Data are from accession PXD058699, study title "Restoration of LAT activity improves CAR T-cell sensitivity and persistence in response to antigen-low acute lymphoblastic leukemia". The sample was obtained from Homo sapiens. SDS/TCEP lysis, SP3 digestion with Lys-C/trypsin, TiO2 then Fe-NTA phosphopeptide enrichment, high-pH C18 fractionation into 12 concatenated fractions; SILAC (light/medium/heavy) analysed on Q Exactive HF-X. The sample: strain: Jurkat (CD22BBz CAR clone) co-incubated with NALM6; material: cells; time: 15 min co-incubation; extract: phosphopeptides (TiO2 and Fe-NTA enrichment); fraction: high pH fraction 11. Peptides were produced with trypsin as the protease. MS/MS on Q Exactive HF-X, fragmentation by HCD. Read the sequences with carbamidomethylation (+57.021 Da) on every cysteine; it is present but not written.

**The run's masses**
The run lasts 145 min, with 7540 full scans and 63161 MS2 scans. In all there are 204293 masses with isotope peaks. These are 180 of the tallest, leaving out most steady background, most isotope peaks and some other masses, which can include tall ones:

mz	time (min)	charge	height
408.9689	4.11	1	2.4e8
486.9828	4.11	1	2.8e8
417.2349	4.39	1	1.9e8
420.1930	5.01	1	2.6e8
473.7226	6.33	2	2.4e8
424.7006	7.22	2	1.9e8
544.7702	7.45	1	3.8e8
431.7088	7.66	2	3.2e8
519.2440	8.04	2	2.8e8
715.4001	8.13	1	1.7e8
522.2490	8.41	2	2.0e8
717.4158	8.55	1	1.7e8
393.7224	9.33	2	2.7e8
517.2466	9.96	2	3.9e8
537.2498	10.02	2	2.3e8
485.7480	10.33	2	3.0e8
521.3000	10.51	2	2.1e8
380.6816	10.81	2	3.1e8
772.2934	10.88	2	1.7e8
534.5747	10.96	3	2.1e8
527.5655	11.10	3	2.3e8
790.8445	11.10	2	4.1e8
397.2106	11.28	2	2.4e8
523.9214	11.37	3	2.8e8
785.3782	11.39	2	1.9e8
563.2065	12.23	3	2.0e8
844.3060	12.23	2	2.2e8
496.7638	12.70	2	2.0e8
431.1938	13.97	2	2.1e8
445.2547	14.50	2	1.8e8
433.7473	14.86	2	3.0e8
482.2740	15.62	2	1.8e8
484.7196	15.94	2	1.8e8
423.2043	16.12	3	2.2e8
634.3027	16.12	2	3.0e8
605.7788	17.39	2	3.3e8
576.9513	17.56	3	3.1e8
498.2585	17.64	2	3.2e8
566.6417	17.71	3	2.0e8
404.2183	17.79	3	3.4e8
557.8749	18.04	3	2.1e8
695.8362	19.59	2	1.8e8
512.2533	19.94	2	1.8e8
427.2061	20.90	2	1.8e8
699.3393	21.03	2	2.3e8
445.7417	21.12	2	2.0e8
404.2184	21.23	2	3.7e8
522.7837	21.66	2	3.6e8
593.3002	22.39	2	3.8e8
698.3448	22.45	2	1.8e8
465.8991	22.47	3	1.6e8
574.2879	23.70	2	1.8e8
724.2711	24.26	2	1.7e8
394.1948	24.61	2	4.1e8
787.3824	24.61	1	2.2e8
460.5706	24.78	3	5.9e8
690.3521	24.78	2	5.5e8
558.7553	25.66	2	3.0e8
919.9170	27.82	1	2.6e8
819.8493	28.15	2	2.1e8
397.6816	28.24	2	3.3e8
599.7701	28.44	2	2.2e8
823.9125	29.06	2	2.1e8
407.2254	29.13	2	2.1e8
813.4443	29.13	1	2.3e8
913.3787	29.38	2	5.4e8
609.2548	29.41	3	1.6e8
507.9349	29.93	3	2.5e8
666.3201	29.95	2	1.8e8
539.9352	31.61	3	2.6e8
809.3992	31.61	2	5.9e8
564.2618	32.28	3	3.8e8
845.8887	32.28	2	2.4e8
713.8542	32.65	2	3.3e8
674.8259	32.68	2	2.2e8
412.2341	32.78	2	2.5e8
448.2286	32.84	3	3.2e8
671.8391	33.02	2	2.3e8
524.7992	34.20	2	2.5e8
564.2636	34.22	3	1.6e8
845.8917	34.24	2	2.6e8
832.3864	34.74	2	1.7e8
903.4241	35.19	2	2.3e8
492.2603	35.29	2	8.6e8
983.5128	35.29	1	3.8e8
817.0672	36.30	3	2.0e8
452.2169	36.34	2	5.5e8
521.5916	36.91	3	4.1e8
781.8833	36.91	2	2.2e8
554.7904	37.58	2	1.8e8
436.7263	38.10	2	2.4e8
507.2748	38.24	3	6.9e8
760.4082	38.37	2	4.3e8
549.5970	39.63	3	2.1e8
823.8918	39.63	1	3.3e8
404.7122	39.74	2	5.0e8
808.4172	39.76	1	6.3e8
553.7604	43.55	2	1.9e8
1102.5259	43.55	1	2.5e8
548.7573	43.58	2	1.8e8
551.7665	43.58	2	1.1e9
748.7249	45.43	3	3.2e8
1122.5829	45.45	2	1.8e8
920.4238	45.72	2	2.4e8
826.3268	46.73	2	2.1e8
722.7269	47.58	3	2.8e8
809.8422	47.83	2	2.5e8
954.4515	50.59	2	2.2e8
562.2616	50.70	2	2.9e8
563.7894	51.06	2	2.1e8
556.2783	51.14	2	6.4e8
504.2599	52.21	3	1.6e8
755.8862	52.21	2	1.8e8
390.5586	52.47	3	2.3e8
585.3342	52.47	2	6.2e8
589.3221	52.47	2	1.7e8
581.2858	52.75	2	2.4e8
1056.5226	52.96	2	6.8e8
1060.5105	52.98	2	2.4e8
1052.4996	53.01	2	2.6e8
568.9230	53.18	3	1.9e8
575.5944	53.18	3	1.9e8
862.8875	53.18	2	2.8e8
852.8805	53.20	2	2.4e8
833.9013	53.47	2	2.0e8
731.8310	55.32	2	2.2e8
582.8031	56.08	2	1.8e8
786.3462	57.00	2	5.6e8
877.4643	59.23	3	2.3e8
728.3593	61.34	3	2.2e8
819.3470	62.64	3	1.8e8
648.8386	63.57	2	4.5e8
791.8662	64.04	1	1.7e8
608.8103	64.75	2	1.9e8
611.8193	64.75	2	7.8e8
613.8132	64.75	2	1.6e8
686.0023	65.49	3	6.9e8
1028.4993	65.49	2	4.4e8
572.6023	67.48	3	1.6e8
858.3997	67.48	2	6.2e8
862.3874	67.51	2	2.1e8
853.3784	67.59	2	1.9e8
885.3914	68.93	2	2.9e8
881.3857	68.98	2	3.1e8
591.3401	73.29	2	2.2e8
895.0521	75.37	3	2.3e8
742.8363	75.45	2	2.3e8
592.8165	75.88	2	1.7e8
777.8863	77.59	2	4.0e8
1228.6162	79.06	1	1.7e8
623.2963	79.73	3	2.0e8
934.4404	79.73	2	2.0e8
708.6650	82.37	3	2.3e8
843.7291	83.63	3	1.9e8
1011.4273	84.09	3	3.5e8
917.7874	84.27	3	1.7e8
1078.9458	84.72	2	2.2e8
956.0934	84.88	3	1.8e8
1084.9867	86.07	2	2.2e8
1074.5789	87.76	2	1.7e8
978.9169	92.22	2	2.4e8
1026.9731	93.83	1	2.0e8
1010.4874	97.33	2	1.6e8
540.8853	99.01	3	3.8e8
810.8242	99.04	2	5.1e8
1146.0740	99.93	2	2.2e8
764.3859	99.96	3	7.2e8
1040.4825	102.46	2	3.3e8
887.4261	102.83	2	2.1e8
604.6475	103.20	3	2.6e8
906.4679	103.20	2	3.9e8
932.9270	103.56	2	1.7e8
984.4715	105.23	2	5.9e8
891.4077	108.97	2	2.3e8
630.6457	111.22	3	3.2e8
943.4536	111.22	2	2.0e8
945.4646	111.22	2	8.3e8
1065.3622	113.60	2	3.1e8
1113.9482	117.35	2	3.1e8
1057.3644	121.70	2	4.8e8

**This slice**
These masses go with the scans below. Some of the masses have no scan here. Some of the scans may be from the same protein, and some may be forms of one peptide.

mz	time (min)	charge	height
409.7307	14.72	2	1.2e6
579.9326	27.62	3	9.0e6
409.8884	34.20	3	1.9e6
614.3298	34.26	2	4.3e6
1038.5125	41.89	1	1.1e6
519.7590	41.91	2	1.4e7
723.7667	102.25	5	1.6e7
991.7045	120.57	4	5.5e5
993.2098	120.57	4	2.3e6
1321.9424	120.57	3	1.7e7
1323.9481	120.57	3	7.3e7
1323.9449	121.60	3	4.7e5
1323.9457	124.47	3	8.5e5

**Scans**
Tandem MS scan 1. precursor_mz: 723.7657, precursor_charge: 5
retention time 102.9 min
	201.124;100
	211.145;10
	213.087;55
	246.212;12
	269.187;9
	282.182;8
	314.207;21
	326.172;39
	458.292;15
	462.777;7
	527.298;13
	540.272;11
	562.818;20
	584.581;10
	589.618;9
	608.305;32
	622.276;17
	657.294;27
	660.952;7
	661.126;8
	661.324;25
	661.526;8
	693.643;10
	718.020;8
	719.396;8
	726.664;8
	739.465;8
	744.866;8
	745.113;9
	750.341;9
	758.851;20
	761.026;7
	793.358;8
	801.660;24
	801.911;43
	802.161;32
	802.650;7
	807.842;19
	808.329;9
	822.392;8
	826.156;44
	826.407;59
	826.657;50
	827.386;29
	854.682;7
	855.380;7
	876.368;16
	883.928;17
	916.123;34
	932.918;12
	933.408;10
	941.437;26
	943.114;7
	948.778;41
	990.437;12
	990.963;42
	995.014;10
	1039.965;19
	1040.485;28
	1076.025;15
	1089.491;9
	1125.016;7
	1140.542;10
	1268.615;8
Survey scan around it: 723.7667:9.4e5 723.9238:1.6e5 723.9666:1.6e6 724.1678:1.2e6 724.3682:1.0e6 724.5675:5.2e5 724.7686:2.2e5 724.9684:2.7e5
Likeliest peptide: SLIPDIK(+4)PLAGQEAVVDLHADDSR(+6)IS(ph)EDETER(+6)
Confidence: 65%
Could also be: SLIPDIK(+4)PLAGQEAVVDLHADDS(ph)R(+6)ISEDETER(+6) 20%
Protein: Apoptotic chromatin condensation inducer in the nucleus (ACIN1, Q9UKV3)
Annotated peaks (top candidate):
540.272  y(4)+
657.294  y(10)++
807.842  y(13)++
876.368  y(14)++
584.581  y(14)+++
932.918  y(15)++
622.276  y(15)+++
990.437  y(16)++
1039.965  y(17)++
693.643  y(17)+++
1089.491  y(18)++
726.664  y(18)+++
1125.016  y(19)++
750.341  y(19)+++
793.358  y(20)+++
948.778  y(25)+++
661.126  y(29)^5
201.124  b(2)+
314.207  b(3)+
608.305  y(10)-H3PO4++
758.851  y(13)-H3PO4++
827.386  y(14)-H3PO4++
883.928  y(15)-H3PO4++
941.437  y(16)-H3PO4++
990.963  y(17)-H3PO4++
1076.025  y(19)-H3PO4++
1140.542  y(20)-H3PO4++
1268.615  y(23)-H3PO4++
211.145  internal-IP
213.087  internal-PD
246.212  internal-IK(+4)
282.182  internal-PLA
326.172  internal-IPD
458.292  internal-PDIK(+4)
661.324  y(29)^5 iso1
661.526  y(29)^5 iso2

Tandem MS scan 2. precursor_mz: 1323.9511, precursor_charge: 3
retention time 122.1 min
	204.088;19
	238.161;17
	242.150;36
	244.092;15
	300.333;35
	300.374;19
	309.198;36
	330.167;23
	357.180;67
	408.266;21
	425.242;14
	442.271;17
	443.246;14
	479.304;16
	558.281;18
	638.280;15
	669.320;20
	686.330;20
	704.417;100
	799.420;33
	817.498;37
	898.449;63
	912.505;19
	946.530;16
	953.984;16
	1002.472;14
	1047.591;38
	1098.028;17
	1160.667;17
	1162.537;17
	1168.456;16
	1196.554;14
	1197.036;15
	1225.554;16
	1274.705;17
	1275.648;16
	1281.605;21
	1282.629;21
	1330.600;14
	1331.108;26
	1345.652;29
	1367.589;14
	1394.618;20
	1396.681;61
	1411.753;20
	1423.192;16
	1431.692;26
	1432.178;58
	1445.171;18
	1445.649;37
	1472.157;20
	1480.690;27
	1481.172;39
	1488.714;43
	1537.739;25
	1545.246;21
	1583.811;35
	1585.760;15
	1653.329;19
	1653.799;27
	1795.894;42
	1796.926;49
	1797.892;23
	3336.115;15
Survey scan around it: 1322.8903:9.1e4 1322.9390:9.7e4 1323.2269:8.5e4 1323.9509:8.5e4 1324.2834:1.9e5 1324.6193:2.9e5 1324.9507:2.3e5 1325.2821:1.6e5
Likeliest peptide: LQDISELLATGAGLS(ph)ES(ph)EAEPDGDHNITELPQAVAGR(+6)
Confidence: 95%
Protein: Suppressor of SWI4 1 homolog (PPAN, Q9NQ55)
Annotated peaks:
238.161  y(2)+
309.198  y(3)+
408.266  y(4)+
479.304  y(5)+
704.417  y(7)+
817.498  y(8)+
946.530  y(9)+
1047.591  y(10)+
1160.667  y(11)+
1274.705  y(12)+
1411.753  y(13)+
1583.811  y(15)+
1795.894  y(17)+
898.449  y(17)++
242.150  b(2)+
357.180  b(3)+
686.330  b(6)+
799.420  b(7)+
912.505  b(8)+
953.984  y(18)-H2O++
1330.600  y(25)-H3PO4++
1394.618  y(27)-H3PO4++
1445.171  y(28)-H3PO4++
1480.690  y(29)-H3PO4++
669.320  b(6)-NH3+
244.092  internal-QD
330.167  internal-ISE
443.246  internal-ISEL
1331.108  y(25)-H3PO4++ iso1

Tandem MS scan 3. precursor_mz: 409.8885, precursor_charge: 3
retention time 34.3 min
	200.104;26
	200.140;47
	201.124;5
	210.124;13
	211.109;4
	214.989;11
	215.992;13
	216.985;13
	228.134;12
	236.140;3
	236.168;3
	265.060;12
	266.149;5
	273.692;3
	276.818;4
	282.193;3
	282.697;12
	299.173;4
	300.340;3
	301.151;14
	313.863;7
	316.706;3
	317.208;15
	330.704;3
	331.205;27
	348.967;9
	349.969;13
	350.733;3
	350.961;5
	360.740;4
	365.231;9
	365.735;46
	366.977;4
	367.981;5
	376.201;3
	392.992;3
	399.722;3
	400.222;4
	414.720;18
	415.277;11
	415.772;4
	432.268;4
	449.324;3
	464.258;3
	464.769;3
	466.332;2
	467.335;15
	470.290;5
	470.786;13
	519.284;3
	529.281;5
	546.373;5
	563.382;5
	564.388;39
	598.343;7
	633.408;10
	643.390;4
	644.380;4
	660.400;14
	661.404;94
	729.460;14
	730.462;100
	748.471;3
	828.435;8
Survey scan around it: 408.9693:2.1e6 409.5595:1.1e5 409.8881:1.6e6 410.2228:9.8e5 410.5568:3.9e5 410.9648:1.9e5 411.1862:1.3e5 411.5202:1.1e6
Likeliest peptide: TAQVPS(ph)PPR(+6)GK(+4)
Confidence: 99%
Protein: Apoptotic chromatin condensation inducer in the nucleus (ACIN1, Q9UKV3)
Annotated peaks:
467.335  y(4)+
564.388  y(5)+
282.697  y(5)++
828.435  y(7)+
414.720  y(7)++
464.258  y(8)++
301.151  b(3)+
400.222  b(4)+
449.324  y(4)-H2O+
633.408  y(6)-H3PO4+
317.208  y(6)-H3PO4++
730.462  y(7)-H3PO4+
365.735  y(7)-H3PO4++
519.284  y(9)-H2O++
299.173  internal-AQV

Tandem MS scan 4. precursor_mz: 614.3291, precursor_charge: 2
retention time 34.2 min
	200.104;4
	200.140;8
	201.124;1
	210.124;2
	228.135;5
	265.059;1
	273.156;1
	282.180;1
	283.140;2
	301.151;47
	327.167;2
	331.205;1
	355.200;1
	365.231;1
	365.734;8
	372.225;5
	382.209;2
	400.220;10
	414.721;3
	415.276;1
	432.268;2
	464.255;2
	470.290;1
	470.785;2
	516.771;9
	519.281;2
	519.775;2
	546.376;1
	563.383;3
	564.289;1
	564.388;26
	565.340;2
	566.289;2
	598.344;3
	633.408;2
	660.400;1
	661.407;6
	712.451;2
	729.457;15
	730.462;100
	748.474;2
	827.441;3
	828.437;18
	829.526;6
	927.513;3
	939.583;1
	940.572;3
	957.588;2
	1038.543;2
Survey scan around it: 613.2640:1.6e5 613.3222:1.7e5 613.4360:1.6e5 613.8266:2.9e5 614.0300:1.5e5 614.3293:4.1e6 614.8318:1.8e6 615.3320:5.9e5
The same neutral mass as scan 3, in a different charge state and at about the same time. The peaks in common include scan 3's b(3)+, b(4)+, y(5)+, y(7)+, y(7)++ and y(8)++.
Likeliest peptide: TAQVPS(ph)PPR(+6)GK(+4)
Confidence: 99%
Protein: Apoptotic chromatin condensation inducer in the nucleus (ACIN1, Q9UKV3)
Annotated peaks:
564.388  y(5)+
828.437  y(7)+
414.721  y(7)++
927.513  y(8)+
464.255  y(8)++
301.151  b(3)+
400.220  b(4)+
633.408  y(6)-H3PO4+
730.462  y(7)-H3PO4+
365.734  y(7)-H3PO4++
829.526  y(8)-H3PO4+
415.276  y(8)-H3PO4++
957.588  y(9)-H3PO4+
1038.543  y(9)-NH3+
519.281  y(9)-H2O++
519.775  y(9)-NH3++
283.140  b(3)-H2O+
382.209  b(4)-H2O+
566.289  b(6)-H3PO4+
273.156  a(3)+
372.225  a(4)+
565.340  p-H3PO4++
200.104  internal-AQ
200.140  internal-QV-CO
228.135  internal-QV
265.059  internal-PS(ph)

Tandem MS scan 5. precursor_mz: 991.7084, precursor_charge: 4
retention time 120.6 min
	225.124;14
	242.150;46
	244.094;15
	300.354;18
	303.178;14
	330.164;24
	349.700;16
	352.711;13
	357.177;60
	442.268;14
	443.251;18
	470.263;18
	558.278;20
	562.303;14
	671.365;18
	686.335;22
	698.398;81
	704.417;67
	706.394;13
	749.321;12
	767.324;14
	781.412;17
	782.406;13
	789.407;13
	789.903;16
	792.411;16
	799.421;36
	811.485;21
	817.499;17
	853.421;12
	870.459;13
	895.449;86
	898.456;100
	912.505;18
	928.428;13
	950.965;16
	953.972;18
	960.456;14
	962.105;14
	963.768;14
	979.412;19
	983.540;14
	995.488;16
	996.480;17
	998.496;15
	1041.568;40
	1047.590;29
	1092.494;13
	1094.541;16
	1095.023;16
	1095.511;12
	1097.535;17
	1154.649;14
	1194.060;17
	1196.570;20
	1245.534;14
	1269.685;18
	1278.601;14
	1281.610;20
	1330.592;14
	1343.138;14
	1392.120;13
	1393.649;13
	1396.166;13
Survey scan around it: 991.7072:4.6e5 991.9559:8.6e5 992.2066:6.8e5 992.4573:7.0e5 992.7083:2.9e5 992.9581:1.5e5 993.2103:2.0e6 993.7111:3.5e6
Compared with scan 2, the neutral mass is about 6.03 Da lighter. Recurring here: scan 2's b(2)+, b(3)+, b(6)+, b(7)+ and b(8)+. Shifted by that mass: scan 2's y(3)+ to 303.178, y(7)+ to 698.398, y(8)+ to 811.485, y(10)+ to 1041.568, y(11)+ to 1154.649.
Likeliest peptide: LQDISELLATGAGLS(ph)ES(ph)EAEPDGDHNITELPQAVAGR
Confidence: 55%
Could also be: LQDISELLAT(ph)GAGLS(ph)ESEAEPDGDHNITELPQAVAGR 20%; LQDISELLAT(ph)GAGLSES(ph)EAEPDGDHNITELPQAVAGR 15%
Protein: Suppressor of SWI4 1 homolog (PPAN, Q9NQ55)
Annotated peaks (top candidate):
303.178  y(3)+
698.398  y(7)+
349.700  y(7)++
811.485  y(8)+
1041.568  y(10)+
1154.649  y(11)+
789.407  y(15)++
895.449  y(17)++
995.488  y(19)++
242.150  b(2)+
357.177  b(3)+
470.263  b(4)+
686.335  b(6)+
799.421  b(7)+
912.505  b(8)+
983.540  b(9)+
1269.685  b(13)+
950.965  y(18)-H2O++
225.124  b(2)-NH3+
781.412  b(7)-H2O+
782.406  b(7)-NH3+
442.268  a(4)+
244.094  internal-QD
330.164  internal-ISE
443.251  internal-ISEL
789.903  y(15)++ iso1

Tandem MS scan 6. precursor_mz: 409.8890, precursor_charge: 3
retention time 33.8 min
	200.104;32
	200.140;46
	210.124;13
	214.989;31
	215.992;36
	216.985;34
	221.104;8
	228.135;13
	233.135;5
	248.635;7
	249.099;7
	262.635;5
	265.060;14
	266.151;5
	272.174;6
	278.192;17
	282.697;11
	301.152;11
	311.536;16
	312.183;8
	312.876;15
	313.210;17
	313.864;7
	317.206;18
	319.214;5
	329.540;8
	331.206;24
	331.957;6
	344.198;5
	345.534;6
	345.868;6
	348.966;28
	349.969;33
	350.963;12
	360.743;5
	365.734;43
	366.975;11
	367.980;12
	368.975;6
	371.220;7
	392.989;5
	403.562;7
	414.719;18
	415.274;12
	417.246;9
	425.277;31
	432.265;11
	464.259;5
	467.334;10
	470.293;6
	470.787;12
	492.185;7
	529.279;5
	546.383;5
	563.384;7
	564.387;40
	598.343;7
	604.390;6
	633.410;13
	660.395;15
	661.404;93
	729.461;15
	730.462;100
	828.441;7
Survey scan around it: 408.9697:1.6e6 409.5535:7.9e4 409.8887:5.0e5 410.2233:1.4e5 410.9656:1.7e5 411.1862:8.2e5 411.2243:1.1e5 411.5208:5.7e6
Same precursor as scan 3 and at about the same time. Recurring here: that scan's b(3)+, y(4)+, y(5)+, y(5)++, y(7)+, y(7)++ and y(8)++.
Likeliest peptide: TAQVPS(ph)PPR(+6)GK(+4)
Confidence: 99%
Protein: Apoptotic chromatin condensation inducer in the nucleus (ACIN1, Q9UKV3)
Annotated peaks:
467.334  y(4)+
564.387  y(5)+
282.697  y(5)++
828.441  y(7)+
414.719  y(7)++
464.259  y(8)++
301.152  b(3)+
633.410  y(6)-H3PO4+
317.206  y(6)-H3PO4++
730.462  y(7)-H3PO4+
365.734  y(7)-H3PO4++
415.274  y(8)-H3PO4++
492.185  internal-QVPS(ph)

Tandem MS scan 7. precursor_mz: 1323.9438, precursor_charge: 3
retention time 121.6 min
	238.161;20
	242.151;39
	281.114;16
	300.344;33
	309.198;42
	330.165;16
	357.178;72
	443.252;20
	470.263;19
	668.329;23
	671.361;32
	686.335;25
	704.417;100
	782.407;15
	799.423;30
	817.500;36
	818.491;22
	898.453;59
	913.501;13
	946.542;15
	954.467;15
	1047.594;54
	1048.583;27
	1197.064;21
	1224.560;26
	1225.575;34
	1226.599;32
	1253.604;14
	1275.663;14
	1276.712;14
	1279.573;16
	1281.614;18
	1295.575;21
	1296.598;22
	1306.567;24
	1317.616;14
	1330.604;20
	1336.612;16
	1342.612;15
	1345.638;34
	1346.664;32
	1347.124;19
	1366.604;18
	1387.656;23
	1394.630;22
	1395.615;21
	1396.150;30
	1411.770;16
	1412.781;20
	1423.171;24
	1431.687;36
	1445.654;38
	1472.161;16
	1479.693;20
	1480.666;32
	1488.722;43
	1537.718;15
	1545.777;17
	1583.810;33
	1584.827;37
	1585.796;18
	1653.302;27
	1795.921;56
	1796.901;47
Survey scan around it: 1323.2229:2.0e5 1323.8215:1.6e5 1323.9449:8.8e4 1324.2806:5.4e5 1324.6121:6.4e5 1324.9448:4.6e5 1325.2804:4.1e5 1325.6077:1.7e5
Same precursor as scan 2. The peaks in common include that scan's y(7)+, y(8)+, y(9)+, y(10)+, y(13)+, y(15)+, y(17)+ and y(17)++.
Likeliest peptide: LQDISELLATGAGLS(ph)ES(ph)EAEPDGDHNITELPQAVAGR(+6)
Confidence: 85%
Protein: Suppressor of SWI4 1 homolog (PPAN, Q9NQ55)
Annotated peaks:
238.161  y(2)+
309.198  y(3)+
704.417  y(7)+
817.500  y(8)+
946.542  y(9)+
1047.594  y(10)+
1411.770  y(13)+
1583.810  y(15)+
1795.921  y(17)+
898.453  y(17)++
242.151  b(2)+
357.178  b(3)+
470.263  b(4)+
686.335  b(6)+
799.423  b(7)+
954.467  y(18)-NH3++
1330.604  y(25)-H3PO4++
1394.630  y(27)-H3PO4++
1480.666  y(29)-H3PO4++
668.329  b(6)-H2O+
330.165  internal-ISE
443.252  internal-ISEL
1412.781  y(13)+ iso1
1584.827  y(15)+ iso1

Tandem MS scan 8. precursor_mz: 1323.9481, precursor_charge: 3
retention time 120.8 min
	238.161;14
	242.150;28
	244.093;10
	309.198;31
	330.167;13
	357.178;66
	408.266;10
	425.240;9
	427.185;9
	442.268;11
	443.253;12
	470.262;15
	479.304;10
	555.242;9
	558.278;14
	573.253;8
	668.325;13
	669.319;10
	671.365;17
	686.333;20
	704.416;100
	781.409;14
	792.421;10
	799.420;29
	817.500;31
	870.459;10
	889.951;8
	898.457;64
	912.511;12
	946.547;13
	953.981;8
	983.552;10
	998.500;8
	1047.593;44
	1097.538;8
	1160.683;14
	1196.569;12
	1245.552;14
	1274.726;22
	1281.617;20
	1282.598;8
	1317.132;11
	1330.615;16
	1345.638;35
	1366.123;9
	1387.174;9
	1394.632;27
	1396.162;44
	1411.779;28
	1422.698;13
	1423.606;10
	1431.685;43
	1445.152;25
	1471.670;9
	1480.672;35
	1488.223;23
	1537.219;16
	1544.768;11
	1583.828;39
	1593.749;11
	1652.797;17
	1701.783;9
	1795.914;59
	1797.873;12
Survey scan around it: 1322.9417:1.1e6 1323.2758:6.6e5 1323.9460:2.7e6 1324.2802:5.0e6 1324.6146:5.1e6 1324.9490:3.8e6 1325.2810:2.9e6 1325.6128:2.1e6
Same precursor as scan 2. Shared peaks include that scan's y(9)+, y(10)+, y(11)+, y(12)+, y(13)+, y(15)+, y(17)+ and y(17)++.
Likeliest peptide: LQDISELLATGAGLS(ph)ES(ph)EAEPDGDHNITELPQAVAGR(+6)
Confidence: 99%
Protein: Suppressor of SWI4 1 homolog (PPAN, Q9NQ55)
Annotated peaks:
238.161  y(2)+
309.198  y(3)+
408.266  y(4)+
479.304  y(5)+
704.416  y(7)+
817.500  y(8)+
946.547  y(9)+
1047.593  y(10)+
1160.683  y(11)+
1274.726  y(12)+
1411.779  y(13)+
1583.828  y(15)+
792.421  y(15)++
1795.914  y(17)+
898.457  y(17)++
998.500  y(19)++
242.150  b(2)+
357.178  b(3)+
470.262  b(4)+
686.333  b(6)+
799.420  b(7)+
912.511  b(8)+
983.552  b(9)+
889.951  y(17)-NH3++
953.981  y(18)-H2O++
1097.538  y(21)-H3PO4++
1245.552  y(23)-H3PO4++
1330.615  y(25)-H3PO4++
1366.123  y(26)-H3PO4++
1394.632  y(27)-H3PO4++
1445.152  y(28)-H3PO4++
1480.672  y(29)-H3PO4++
1537.219  y(30)-H3PO4++
1593.749  y(31)-H3PO4++
1701.783  y(33)-H3PO4++
668.325  b(6)-H2O+
781.409  b(7)-H2O+
442.268  a(4)+
244.093  internal-QD
330.167  internal-ISE
427.185  internal-EAEP
443.253  internal-ISEL

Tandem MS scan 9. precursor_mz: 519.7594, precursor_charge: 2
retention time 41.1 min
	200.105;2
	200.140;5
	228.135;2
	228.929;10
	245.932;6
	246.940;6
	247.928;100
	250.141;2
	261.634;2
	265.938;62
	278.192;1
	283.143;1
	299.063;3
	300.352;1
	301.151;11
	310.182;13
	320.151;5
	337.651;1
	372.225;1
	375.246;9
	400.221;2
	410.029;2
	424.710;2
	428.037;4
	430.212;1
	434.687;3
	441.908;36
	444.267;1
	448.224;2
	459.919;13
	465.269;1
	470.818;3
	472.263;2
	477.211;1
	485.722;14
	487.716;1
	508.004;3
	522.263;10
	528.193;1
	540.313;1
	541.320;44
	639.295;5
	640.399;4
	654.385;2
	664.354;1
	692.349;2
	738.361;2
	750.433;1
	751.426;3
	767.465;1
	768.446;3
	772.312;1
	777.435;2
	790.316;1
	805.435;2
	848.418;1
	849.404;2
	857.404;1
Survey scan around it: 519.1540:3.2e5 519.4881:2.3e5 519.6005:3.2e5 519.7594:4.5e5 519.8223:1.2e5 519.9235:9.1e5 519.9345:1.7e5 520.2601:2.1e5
Relative to scan 4, the neutral mass is about 189.14 Da lighter. Recurring here: that scan's b(3)+ and b(4)+. Shifted by that mass, divided by the ion's charge: that scan's y(5)+ to 375.246 (y(3)+ here), y(7)+ to 639.295 (y(5)+ here), y(7)++ to 320.151 (y(5)++ here), y(8)+ to 738.361 (y(6)+ here).
Likeliest peptide: TAQVPS(ph)PPR(+6)
Confidence: 99%
Protein: Apoptotic chromatin condensation inducer in the nucleus (ACIN1, Q9UKV3)
Annotated peaks:
278.192  y(2)+
375.246  y(3)+
639.295  y(5)+
320.151  y(5)++
738.361  y(6)+
301.151  b(3)+
400.221  b(4)+
444.267  y(4)-H3PO4+
541.320  y(5)-H3PO4+
768.446  y(7)-H3PO4+
848.418  y(7)-H2O+
849.404  y(7)-NH3+
424.710  y(7)-H2O++
283.143  b(3)-H2O+
372.225  a(4)+

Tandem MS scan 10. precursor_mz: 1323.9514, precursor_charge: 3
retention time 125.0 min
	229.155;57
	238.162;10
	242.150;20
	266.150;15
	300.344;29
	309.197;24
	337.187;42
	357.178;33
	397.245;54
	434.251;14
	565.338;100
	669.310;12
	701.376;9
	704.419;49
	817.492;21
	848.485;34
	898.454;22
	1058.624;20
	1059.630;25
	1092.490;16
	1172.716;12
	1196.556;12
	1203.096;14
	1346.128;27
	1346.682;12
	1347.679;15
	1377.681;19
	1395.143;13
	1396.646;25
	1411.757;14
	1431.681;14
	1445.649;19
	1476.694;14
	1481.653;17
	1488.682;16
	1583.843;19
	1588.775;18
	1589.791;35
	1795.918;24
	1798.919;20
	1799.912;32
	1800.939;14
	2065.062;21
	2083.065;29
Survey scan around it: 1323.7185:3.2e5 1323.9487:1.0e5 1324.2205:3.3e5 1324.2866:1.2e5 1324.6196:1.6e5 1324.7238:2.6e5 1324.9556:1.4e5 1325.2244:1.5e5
Likeliest peptide: LQDIS(ph)ELLATGAGLSES(ph)EAEPDGDHNITELPQAVAGR(+6)
Confidence: 20%
Could also be: LQDIS(ph)ELLATGAGLS(ph)ESEAEPDGDHNITELPQAVAGR(+6) 20%; LQDISELLATGAGLS(ph)ES(ph)EAEPDGDHNITELPQAVAGR(+6) 15%; LQDISELLAT(ph)GAGLSES(ph)EAEPDGDHNITELPQAVAGR(+6) 10%
Protein: Suppressor of SWI4 1 homolog (PPAN, Q9NQ55), if the peptide is right
Annotated peaks (top candidate):
238.162  y(2)+
309.197  y(3)+
704.419  y(7)+
817.492  y(8)+
1411.757  y(13)+
1583.843  y(15)+
1795.918  y(17)+
898.454  y(17)++
242.150  b(2)+
357.178  b(3)+
1395.143  y(27)-NH3++
1445.649  y(28)-NH3++

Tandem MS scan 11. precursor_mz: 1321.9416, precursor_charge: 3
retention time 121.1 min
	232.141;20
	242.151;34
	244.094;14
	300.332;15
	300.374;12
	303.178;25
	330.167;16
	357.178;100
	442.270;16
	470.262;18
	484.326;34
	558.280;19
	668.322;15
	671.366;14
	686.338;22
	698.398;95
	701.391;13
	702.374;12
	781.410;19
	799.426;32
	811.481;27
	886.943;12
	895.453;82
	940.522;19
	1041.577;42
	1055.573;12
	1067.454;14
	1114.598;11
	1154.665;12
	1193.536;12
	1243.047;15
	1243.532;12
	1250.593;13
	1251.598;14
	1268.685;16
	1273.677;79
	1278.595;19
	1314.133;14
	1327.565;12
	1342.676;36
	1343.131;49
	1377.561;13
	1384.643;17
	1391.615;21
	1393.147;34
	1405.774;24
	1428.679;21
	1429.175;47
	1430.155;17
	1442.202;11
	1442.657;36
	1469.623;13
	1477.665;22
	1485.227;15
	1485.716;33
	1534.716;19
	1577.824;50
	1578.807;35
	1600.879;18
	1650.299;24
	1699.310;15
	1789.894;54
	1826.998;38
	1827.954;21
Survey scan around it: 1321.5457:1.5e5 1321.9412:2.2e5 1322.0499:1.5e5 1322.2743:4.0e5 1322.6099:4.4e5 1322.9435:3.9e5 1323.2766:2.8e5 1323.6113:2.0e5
Compared with scan 7, the neutral mass is about 6.01 Da lighter. Shared peaks include that scan's b(2)+, b(3)+, b(4)+, b(6)+ and b(7)+. Moved by the same mass: scan 7's y(7)+ to 698.398, y(8)+ to 811.481, y(9)+ to 940.522, y(10)+ to 1041.577, y(13)+ to 1405.774.
Likeliest peptide: LQDISELLATGAGLS(ph)ES(ph)EAEPDGDHNITELPQAVAGR
Confidence: 65%
Could also be: LQDISELLAT(ph)GAGLS(ph)ESEAEPDGDHNITELPQAVAGR 15%; LQDISELLAT(ph)GAGLSES(ph)EAEPDGDHNITELPQAVAGR 15%
Protein: Suppressor of SWI4 1 homolog (PPAN, Q9NQ55)
Annotated peaks (top candidate):
232.141  y(2)+
303.178  y(3)+
698.398  y(7)+
811.481  y(8)+
940.522  y(9)+
1041.577  y(10)+
1154.665  y(11)+
1268.685  y(12)+
1405.774  y(13)+
1577.824  y(15)+
1789.894  y(17)+
895.453  y(17)++
242.151  b(2)+
357.178  b(3)+
470.262  b(4)+
686.338  b(6)+
799.426  b(7)+
886.943  y(17)-NH3++
1391.615  y(27)-H3PO4++
1477.665  y(29)-H3PO4++
668.322  b(6)-H2O+
781.410  b(7)-H2O+
442.270  a(4)+
244.094  internal-QD
330.167  internal-ISE

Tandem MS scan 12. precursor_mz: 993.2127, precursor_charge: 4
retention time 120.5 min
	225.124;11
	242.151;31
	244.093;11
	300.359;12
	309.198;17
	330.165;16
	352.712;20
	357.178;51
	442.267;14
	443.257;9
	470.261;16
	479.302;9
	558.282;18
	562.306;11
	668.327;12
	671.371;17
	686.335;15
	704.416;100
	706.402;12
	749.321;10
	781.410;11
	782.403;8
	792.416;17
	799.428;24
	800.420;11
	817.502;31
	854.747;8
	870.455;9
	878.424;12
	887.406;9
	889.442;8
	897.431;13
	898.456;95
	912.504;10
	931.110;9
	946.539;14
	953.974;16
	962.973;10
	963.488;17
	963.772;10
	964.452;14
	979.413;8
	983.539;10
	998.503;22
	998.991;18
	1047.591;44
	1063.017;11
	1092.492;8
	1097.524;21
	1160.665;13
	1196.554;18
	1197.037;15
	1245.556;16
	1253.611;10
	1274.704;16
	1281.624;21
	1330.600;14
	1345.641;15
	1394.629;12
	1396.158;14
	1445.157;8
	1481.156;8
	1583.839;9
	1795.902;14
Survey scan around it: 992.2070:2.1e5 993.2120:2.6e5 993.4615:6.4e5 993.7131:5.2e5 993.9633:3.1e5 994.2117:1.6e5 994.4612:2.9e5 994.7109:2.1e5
The same neutral mass as scan 8, at another charge and at about the same time. Recurring here: that scan's y(10)+, y(11)+, y(12)+, y(15)+, y(15)++, y(17)+, y(17)++ and y(19)++.
Likeliest peptide: LQDISELLATGAGLS(ph)ES(ph)EAEPDGDHNITELPQAVAGR(+6)
Confidence: 95%
Protein: Suppressor of SWI4 1 homolog (PPAN, Q9NQ55)
Annotated peaks:
309.198  y(3)+
479.302  y(5)+
704.416  y(7)+
352.712  y(7)++
817.502  y(8)+
946.539  y(9)+
1047.591  y(10)+
1160.665  y(11)+
1274.704  y(12)+
1583.839  y(15)+
792.416  y(15)++
1795.902  y(17)+
898.456  y(17)++
962.973  y(18)++
998.503  y(19)++
1063.017  y(20)++
242.151  b(2)+
357.178  b(3)+
470.261  b(4)+
686.335  b(6)+
799.428  b(7)+
912.504  b(8)+
983.539  b(9)+
889.442  y(17)-H2O++
953.974  y(18)-H2O++
1097.524  y(21)-H3PO4++
1245.556  y(23)-H3PO4++
1330.600  y(25)-H3PO4++
1394.629  y(27)-H3PO4++
1445.157  y(28)-H3PO4++
225.124  b(2)-NH3+
668.327  b(6)-H2O+
781.410  b(7)-H2O+
782.403  b(7)-NH3+
442.267  a(4)+
244.093  internal-QD
330.165  internal-ISE

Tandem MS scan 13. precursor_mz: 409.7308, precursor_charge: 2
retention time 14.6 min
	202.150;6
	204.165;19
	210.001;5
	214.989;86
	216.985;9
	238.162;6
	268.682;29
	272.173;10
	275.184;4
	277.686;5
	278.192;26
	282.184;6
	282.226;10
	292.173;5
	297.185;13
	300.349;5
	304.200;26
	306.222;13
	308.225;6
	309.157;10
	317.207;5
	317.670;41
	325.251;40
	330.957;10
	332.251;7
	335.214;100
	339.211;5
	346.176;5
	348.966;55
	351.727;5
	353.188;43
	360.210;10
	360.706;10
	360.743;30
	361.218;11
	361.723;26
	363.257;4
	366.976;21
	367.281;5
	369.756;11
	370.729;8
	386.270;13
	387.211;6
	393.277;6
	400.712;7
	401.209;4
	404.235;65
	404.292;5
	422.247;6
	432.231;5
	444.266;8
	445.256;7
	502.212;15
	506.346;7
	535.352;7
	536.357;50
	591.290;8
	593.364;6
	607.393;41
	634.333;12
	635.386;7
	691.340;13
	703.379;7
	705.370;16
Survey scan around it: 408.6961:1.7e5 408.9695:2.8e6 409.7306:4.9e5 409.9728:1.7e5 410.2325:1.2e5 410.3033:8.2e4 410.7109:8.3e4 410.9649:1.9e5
Likeliest peptide: LAK(+4)S(ph)PGR(+6)
Confidence: 99%
Protein: Suppressor of SWI4 1 homolog (PPAN, Q9NQ55)
Annotated peaks:
238.162  y(2)+
335.214  y(3)+
502.212  y(4)+
634.333  y(5)+
317.670  y(5)++
705.370  y(6)+
353.188  y(6)++
404.235  y(4)-H3PO4+
536.357  y(5)-H3PO4+
268.682  y(5)-H3PO4++
309.157  y(5)-NH3++
607.393  y(6)-H3PO4+
304.200  y(6)-H3PO4++
386.270  b(4)-H3PO4+
360.743  p-H3PO4++
204.165  internal-AK(+4)

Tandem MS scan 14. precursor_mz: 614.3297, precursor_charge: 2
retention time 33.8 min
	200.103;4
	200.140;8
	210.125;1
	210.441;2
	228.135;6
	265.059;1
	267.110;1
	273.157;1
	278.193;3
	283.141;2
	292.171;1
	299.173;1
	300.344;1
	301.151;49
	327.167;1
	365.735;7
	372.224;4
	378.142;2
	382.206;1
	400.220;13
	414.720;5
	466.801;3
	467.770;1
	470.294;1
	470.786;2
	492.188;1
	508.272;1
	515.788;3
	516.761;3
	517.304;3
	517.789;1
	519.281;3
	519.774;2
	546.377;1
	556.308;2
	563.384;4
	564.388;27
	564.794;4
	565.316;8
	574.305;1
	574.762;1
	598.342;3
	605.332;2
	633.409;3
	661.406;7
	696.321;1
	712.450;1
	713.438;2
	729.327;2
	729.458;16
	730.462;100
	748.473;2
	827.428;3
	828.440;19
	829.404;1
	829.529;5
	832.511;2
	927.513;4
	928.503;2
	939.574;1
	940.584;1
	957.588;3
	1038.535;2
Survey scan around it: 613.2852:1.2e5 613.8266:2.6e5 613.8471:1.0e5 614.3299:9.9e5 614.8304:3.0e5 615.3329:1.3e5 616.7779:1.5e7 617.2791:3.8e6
Same neutral mass as scan 6, at another charge and at about the same time. The peaks in common include that scan's b(3)+, y(5)+, y(7)+ and y(7)++.
Likeliest peptide: TAQVPS(ph)PPR(+6)GK(+4)
Confidence: 99%
Protein: Apoptotic chromatin condensation inducer in the nucleus (ACIN1, Q9UKV3)
Annotated peaks:
564.388  y(5)+
828.440  y(7)+
414.720  y(7)++
927.513  y(8)+
301.151  b(3)+
400.220  b(4)+
633.409  y(6)-H3PO4+
730.462  y(7)-H3PO4+
365.735  y(7)-H3PO4++
829.529  y(8)-H3PO4+
957.588  y(9)-H3PO4+
1038.535  y(9)-NH3+
519.281  y(9)-H2O++
519.774  y(9)-NH3++
283.141  b(3)-H2O+
382.206  b(4)-H2O+
273.157  a(3)+
372.224  a(4)+
200.103  internal-AQ
200.140  internal-QV-CO
228.135  internal-QV
265.059  internal-PS(ph)
299.173  internal-AQV
492.188  internal-QVPS(ph)

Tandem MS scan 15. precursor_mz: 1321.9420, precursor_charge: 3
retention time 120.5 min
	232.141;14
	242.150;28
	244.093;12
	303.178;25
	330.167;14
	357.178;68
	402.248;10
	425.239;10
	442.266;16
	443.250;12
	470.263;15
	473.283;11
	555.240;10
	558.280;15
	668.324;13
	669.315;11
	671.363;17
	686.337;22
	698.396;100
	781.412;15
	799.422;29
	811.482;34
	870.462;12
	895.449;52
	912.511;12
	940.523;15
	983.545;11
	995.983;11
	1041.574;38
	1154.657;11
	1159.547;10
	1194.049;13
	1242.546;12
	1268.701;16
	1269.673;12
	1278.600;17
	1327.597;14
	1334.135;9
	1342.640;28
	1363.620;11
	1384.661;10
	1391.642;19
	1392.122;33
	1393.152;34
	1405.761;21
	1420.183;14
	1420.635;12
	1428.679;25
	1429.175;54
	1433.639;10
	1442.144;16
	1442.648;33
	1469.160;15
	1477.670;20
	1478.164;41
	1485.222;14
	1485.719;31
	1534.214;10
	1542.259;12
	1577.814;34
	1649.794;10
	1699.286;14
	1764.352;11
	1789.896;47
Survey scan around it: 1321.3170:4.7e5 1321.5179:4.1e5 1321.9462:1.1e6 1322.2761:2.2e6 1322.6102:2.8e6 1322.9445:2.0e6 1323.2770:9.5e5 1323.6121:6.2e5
Compared with scan 7, this peptide measures about 6.01 Da lighter. Recurring here: that scan's b(2)+, b(3)+, b(4)+, b(6)+ and b(7)+. Shifted by that mass: that scan's y(7)+ to 698.396, y(8)+ to 811.482, y(9)+ to 940.523, y(10)+ to 1041.574, y(13)+ to 1405.761.
Likeliest peptide: LQDISELLATGAGLS(ph)ES(ph)EAEPDGDHNITELPQAVAGR
Confidence: 99%
Protein: Suppressor of SWI4 1 homolog (PPAN, Q9NQ55)
Annotated peaks:
232.141  y(2)+
303.178  y(3)+
402.248  y(4)+
473.283  y(5)+
698.396  y(7)+
811.482  y(8)+
940.523  y(9)+
1041.574  y(10)+
1154.657  y(11)+
1268.701  y(12)+
1405.761  y(13)+
1577.814  y(15)+
1789.896  y(17)+
895.449  y(17)++
242.150  b(2)+
357.178  b(3)+
470.263  b(4)+
686.337  b(6)+
799.422  b(7)+
912.511  b(8)+
983.545  b(9)+
1269.673  b(13)+
1242.546  y(23)-H3PO4++
1327.597  y(25)-H3PO4++
1442.144  y(28)-H3PO4++
1477.670  y(29)-H3PO4++
1534.214  y(30)-H3PO4++
668.324  b(6)-H2O+
669.315  b(6)-NH3+
781.412  b(7)-H2O+
442.266  a(4)+
244.093  internal-QD
330.167  internal-ISE
443.250  internal-ISEL
1442.648  y(28)-H3PO4++ iso1
1478.164  y(29)-H3PO4++ iso1

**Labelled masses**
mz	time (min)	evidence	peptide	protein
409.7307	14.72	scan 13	LAK(+4)S(ph)PGR(+6)	PPAN
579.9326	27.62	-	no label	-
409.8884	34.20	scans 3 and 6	TAQVPS(ph)PPR(+6)GK(+4)	ACIN1
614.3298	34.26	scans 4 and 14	TAQVPS(ph)PPR(+6)GK(+4)	ACIN1
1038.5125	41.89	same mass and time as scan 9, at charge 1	TAQVPS(ph)PPR(+6)	ACIN1
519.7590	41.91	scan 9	TAQVPS(ph)PPR(+6)	ACIN1
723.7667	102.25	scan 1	SLIPDIK(+4)PLAGQEAVVDLHADDSR(+6)IS(ph)EDETER(+6) (site uncertain)	ACIN1
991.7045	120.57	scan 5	LQDISELLATGAGLS(ph)ES(ph)EAEPDGDHNITELPQAVAGR (site uncertain)	PPAN
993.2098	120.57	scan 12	LQDISELLATGAGLS(ph)ES(ph)EAEPDGDHNITELPQAVAGR(+6)	PPAN
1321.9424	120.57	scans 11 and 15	LQDISELLATGAGLS(ph)ES(ph)EAEPDGDHNITELPQAVAGR	PPAN
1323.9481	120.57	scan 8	LQDISELLATGAGLS(ph)ES(ph)EAEPDGDHNITELPQAVAGR(+6)	PPAN
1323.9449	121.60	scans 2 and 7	LQDISELLATGAGLS(ph)ES(ph)EAEPDGDHNITELPQAVAGR(+6)	PPAN
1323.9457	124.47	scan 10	LQDIS(ph)ELLATGAGLSES(ph)EAEPDGDHNITELPQAVAGR(+6) (only a guess)	PPAN, if the peptide is right

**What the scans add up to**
- Scans 1, 3, 4, 6, 9 and 14: 3 peptides of Apoptotic chromatin condensation inducer in the nucleus (ACIN1, Q9UKV3). These scans cover residues 873-904 and 999-1009 of its 1341 residues.
- Scans 2, 5, 7, 8, 11, 12, 13 and 15: 2 peptides of Suppressor of SWI4 1 homolog (PPAN, Q9NQ55). These scans cover residues 224-260 and 411-417 of its 473 residues. Scan 10 may belong here too.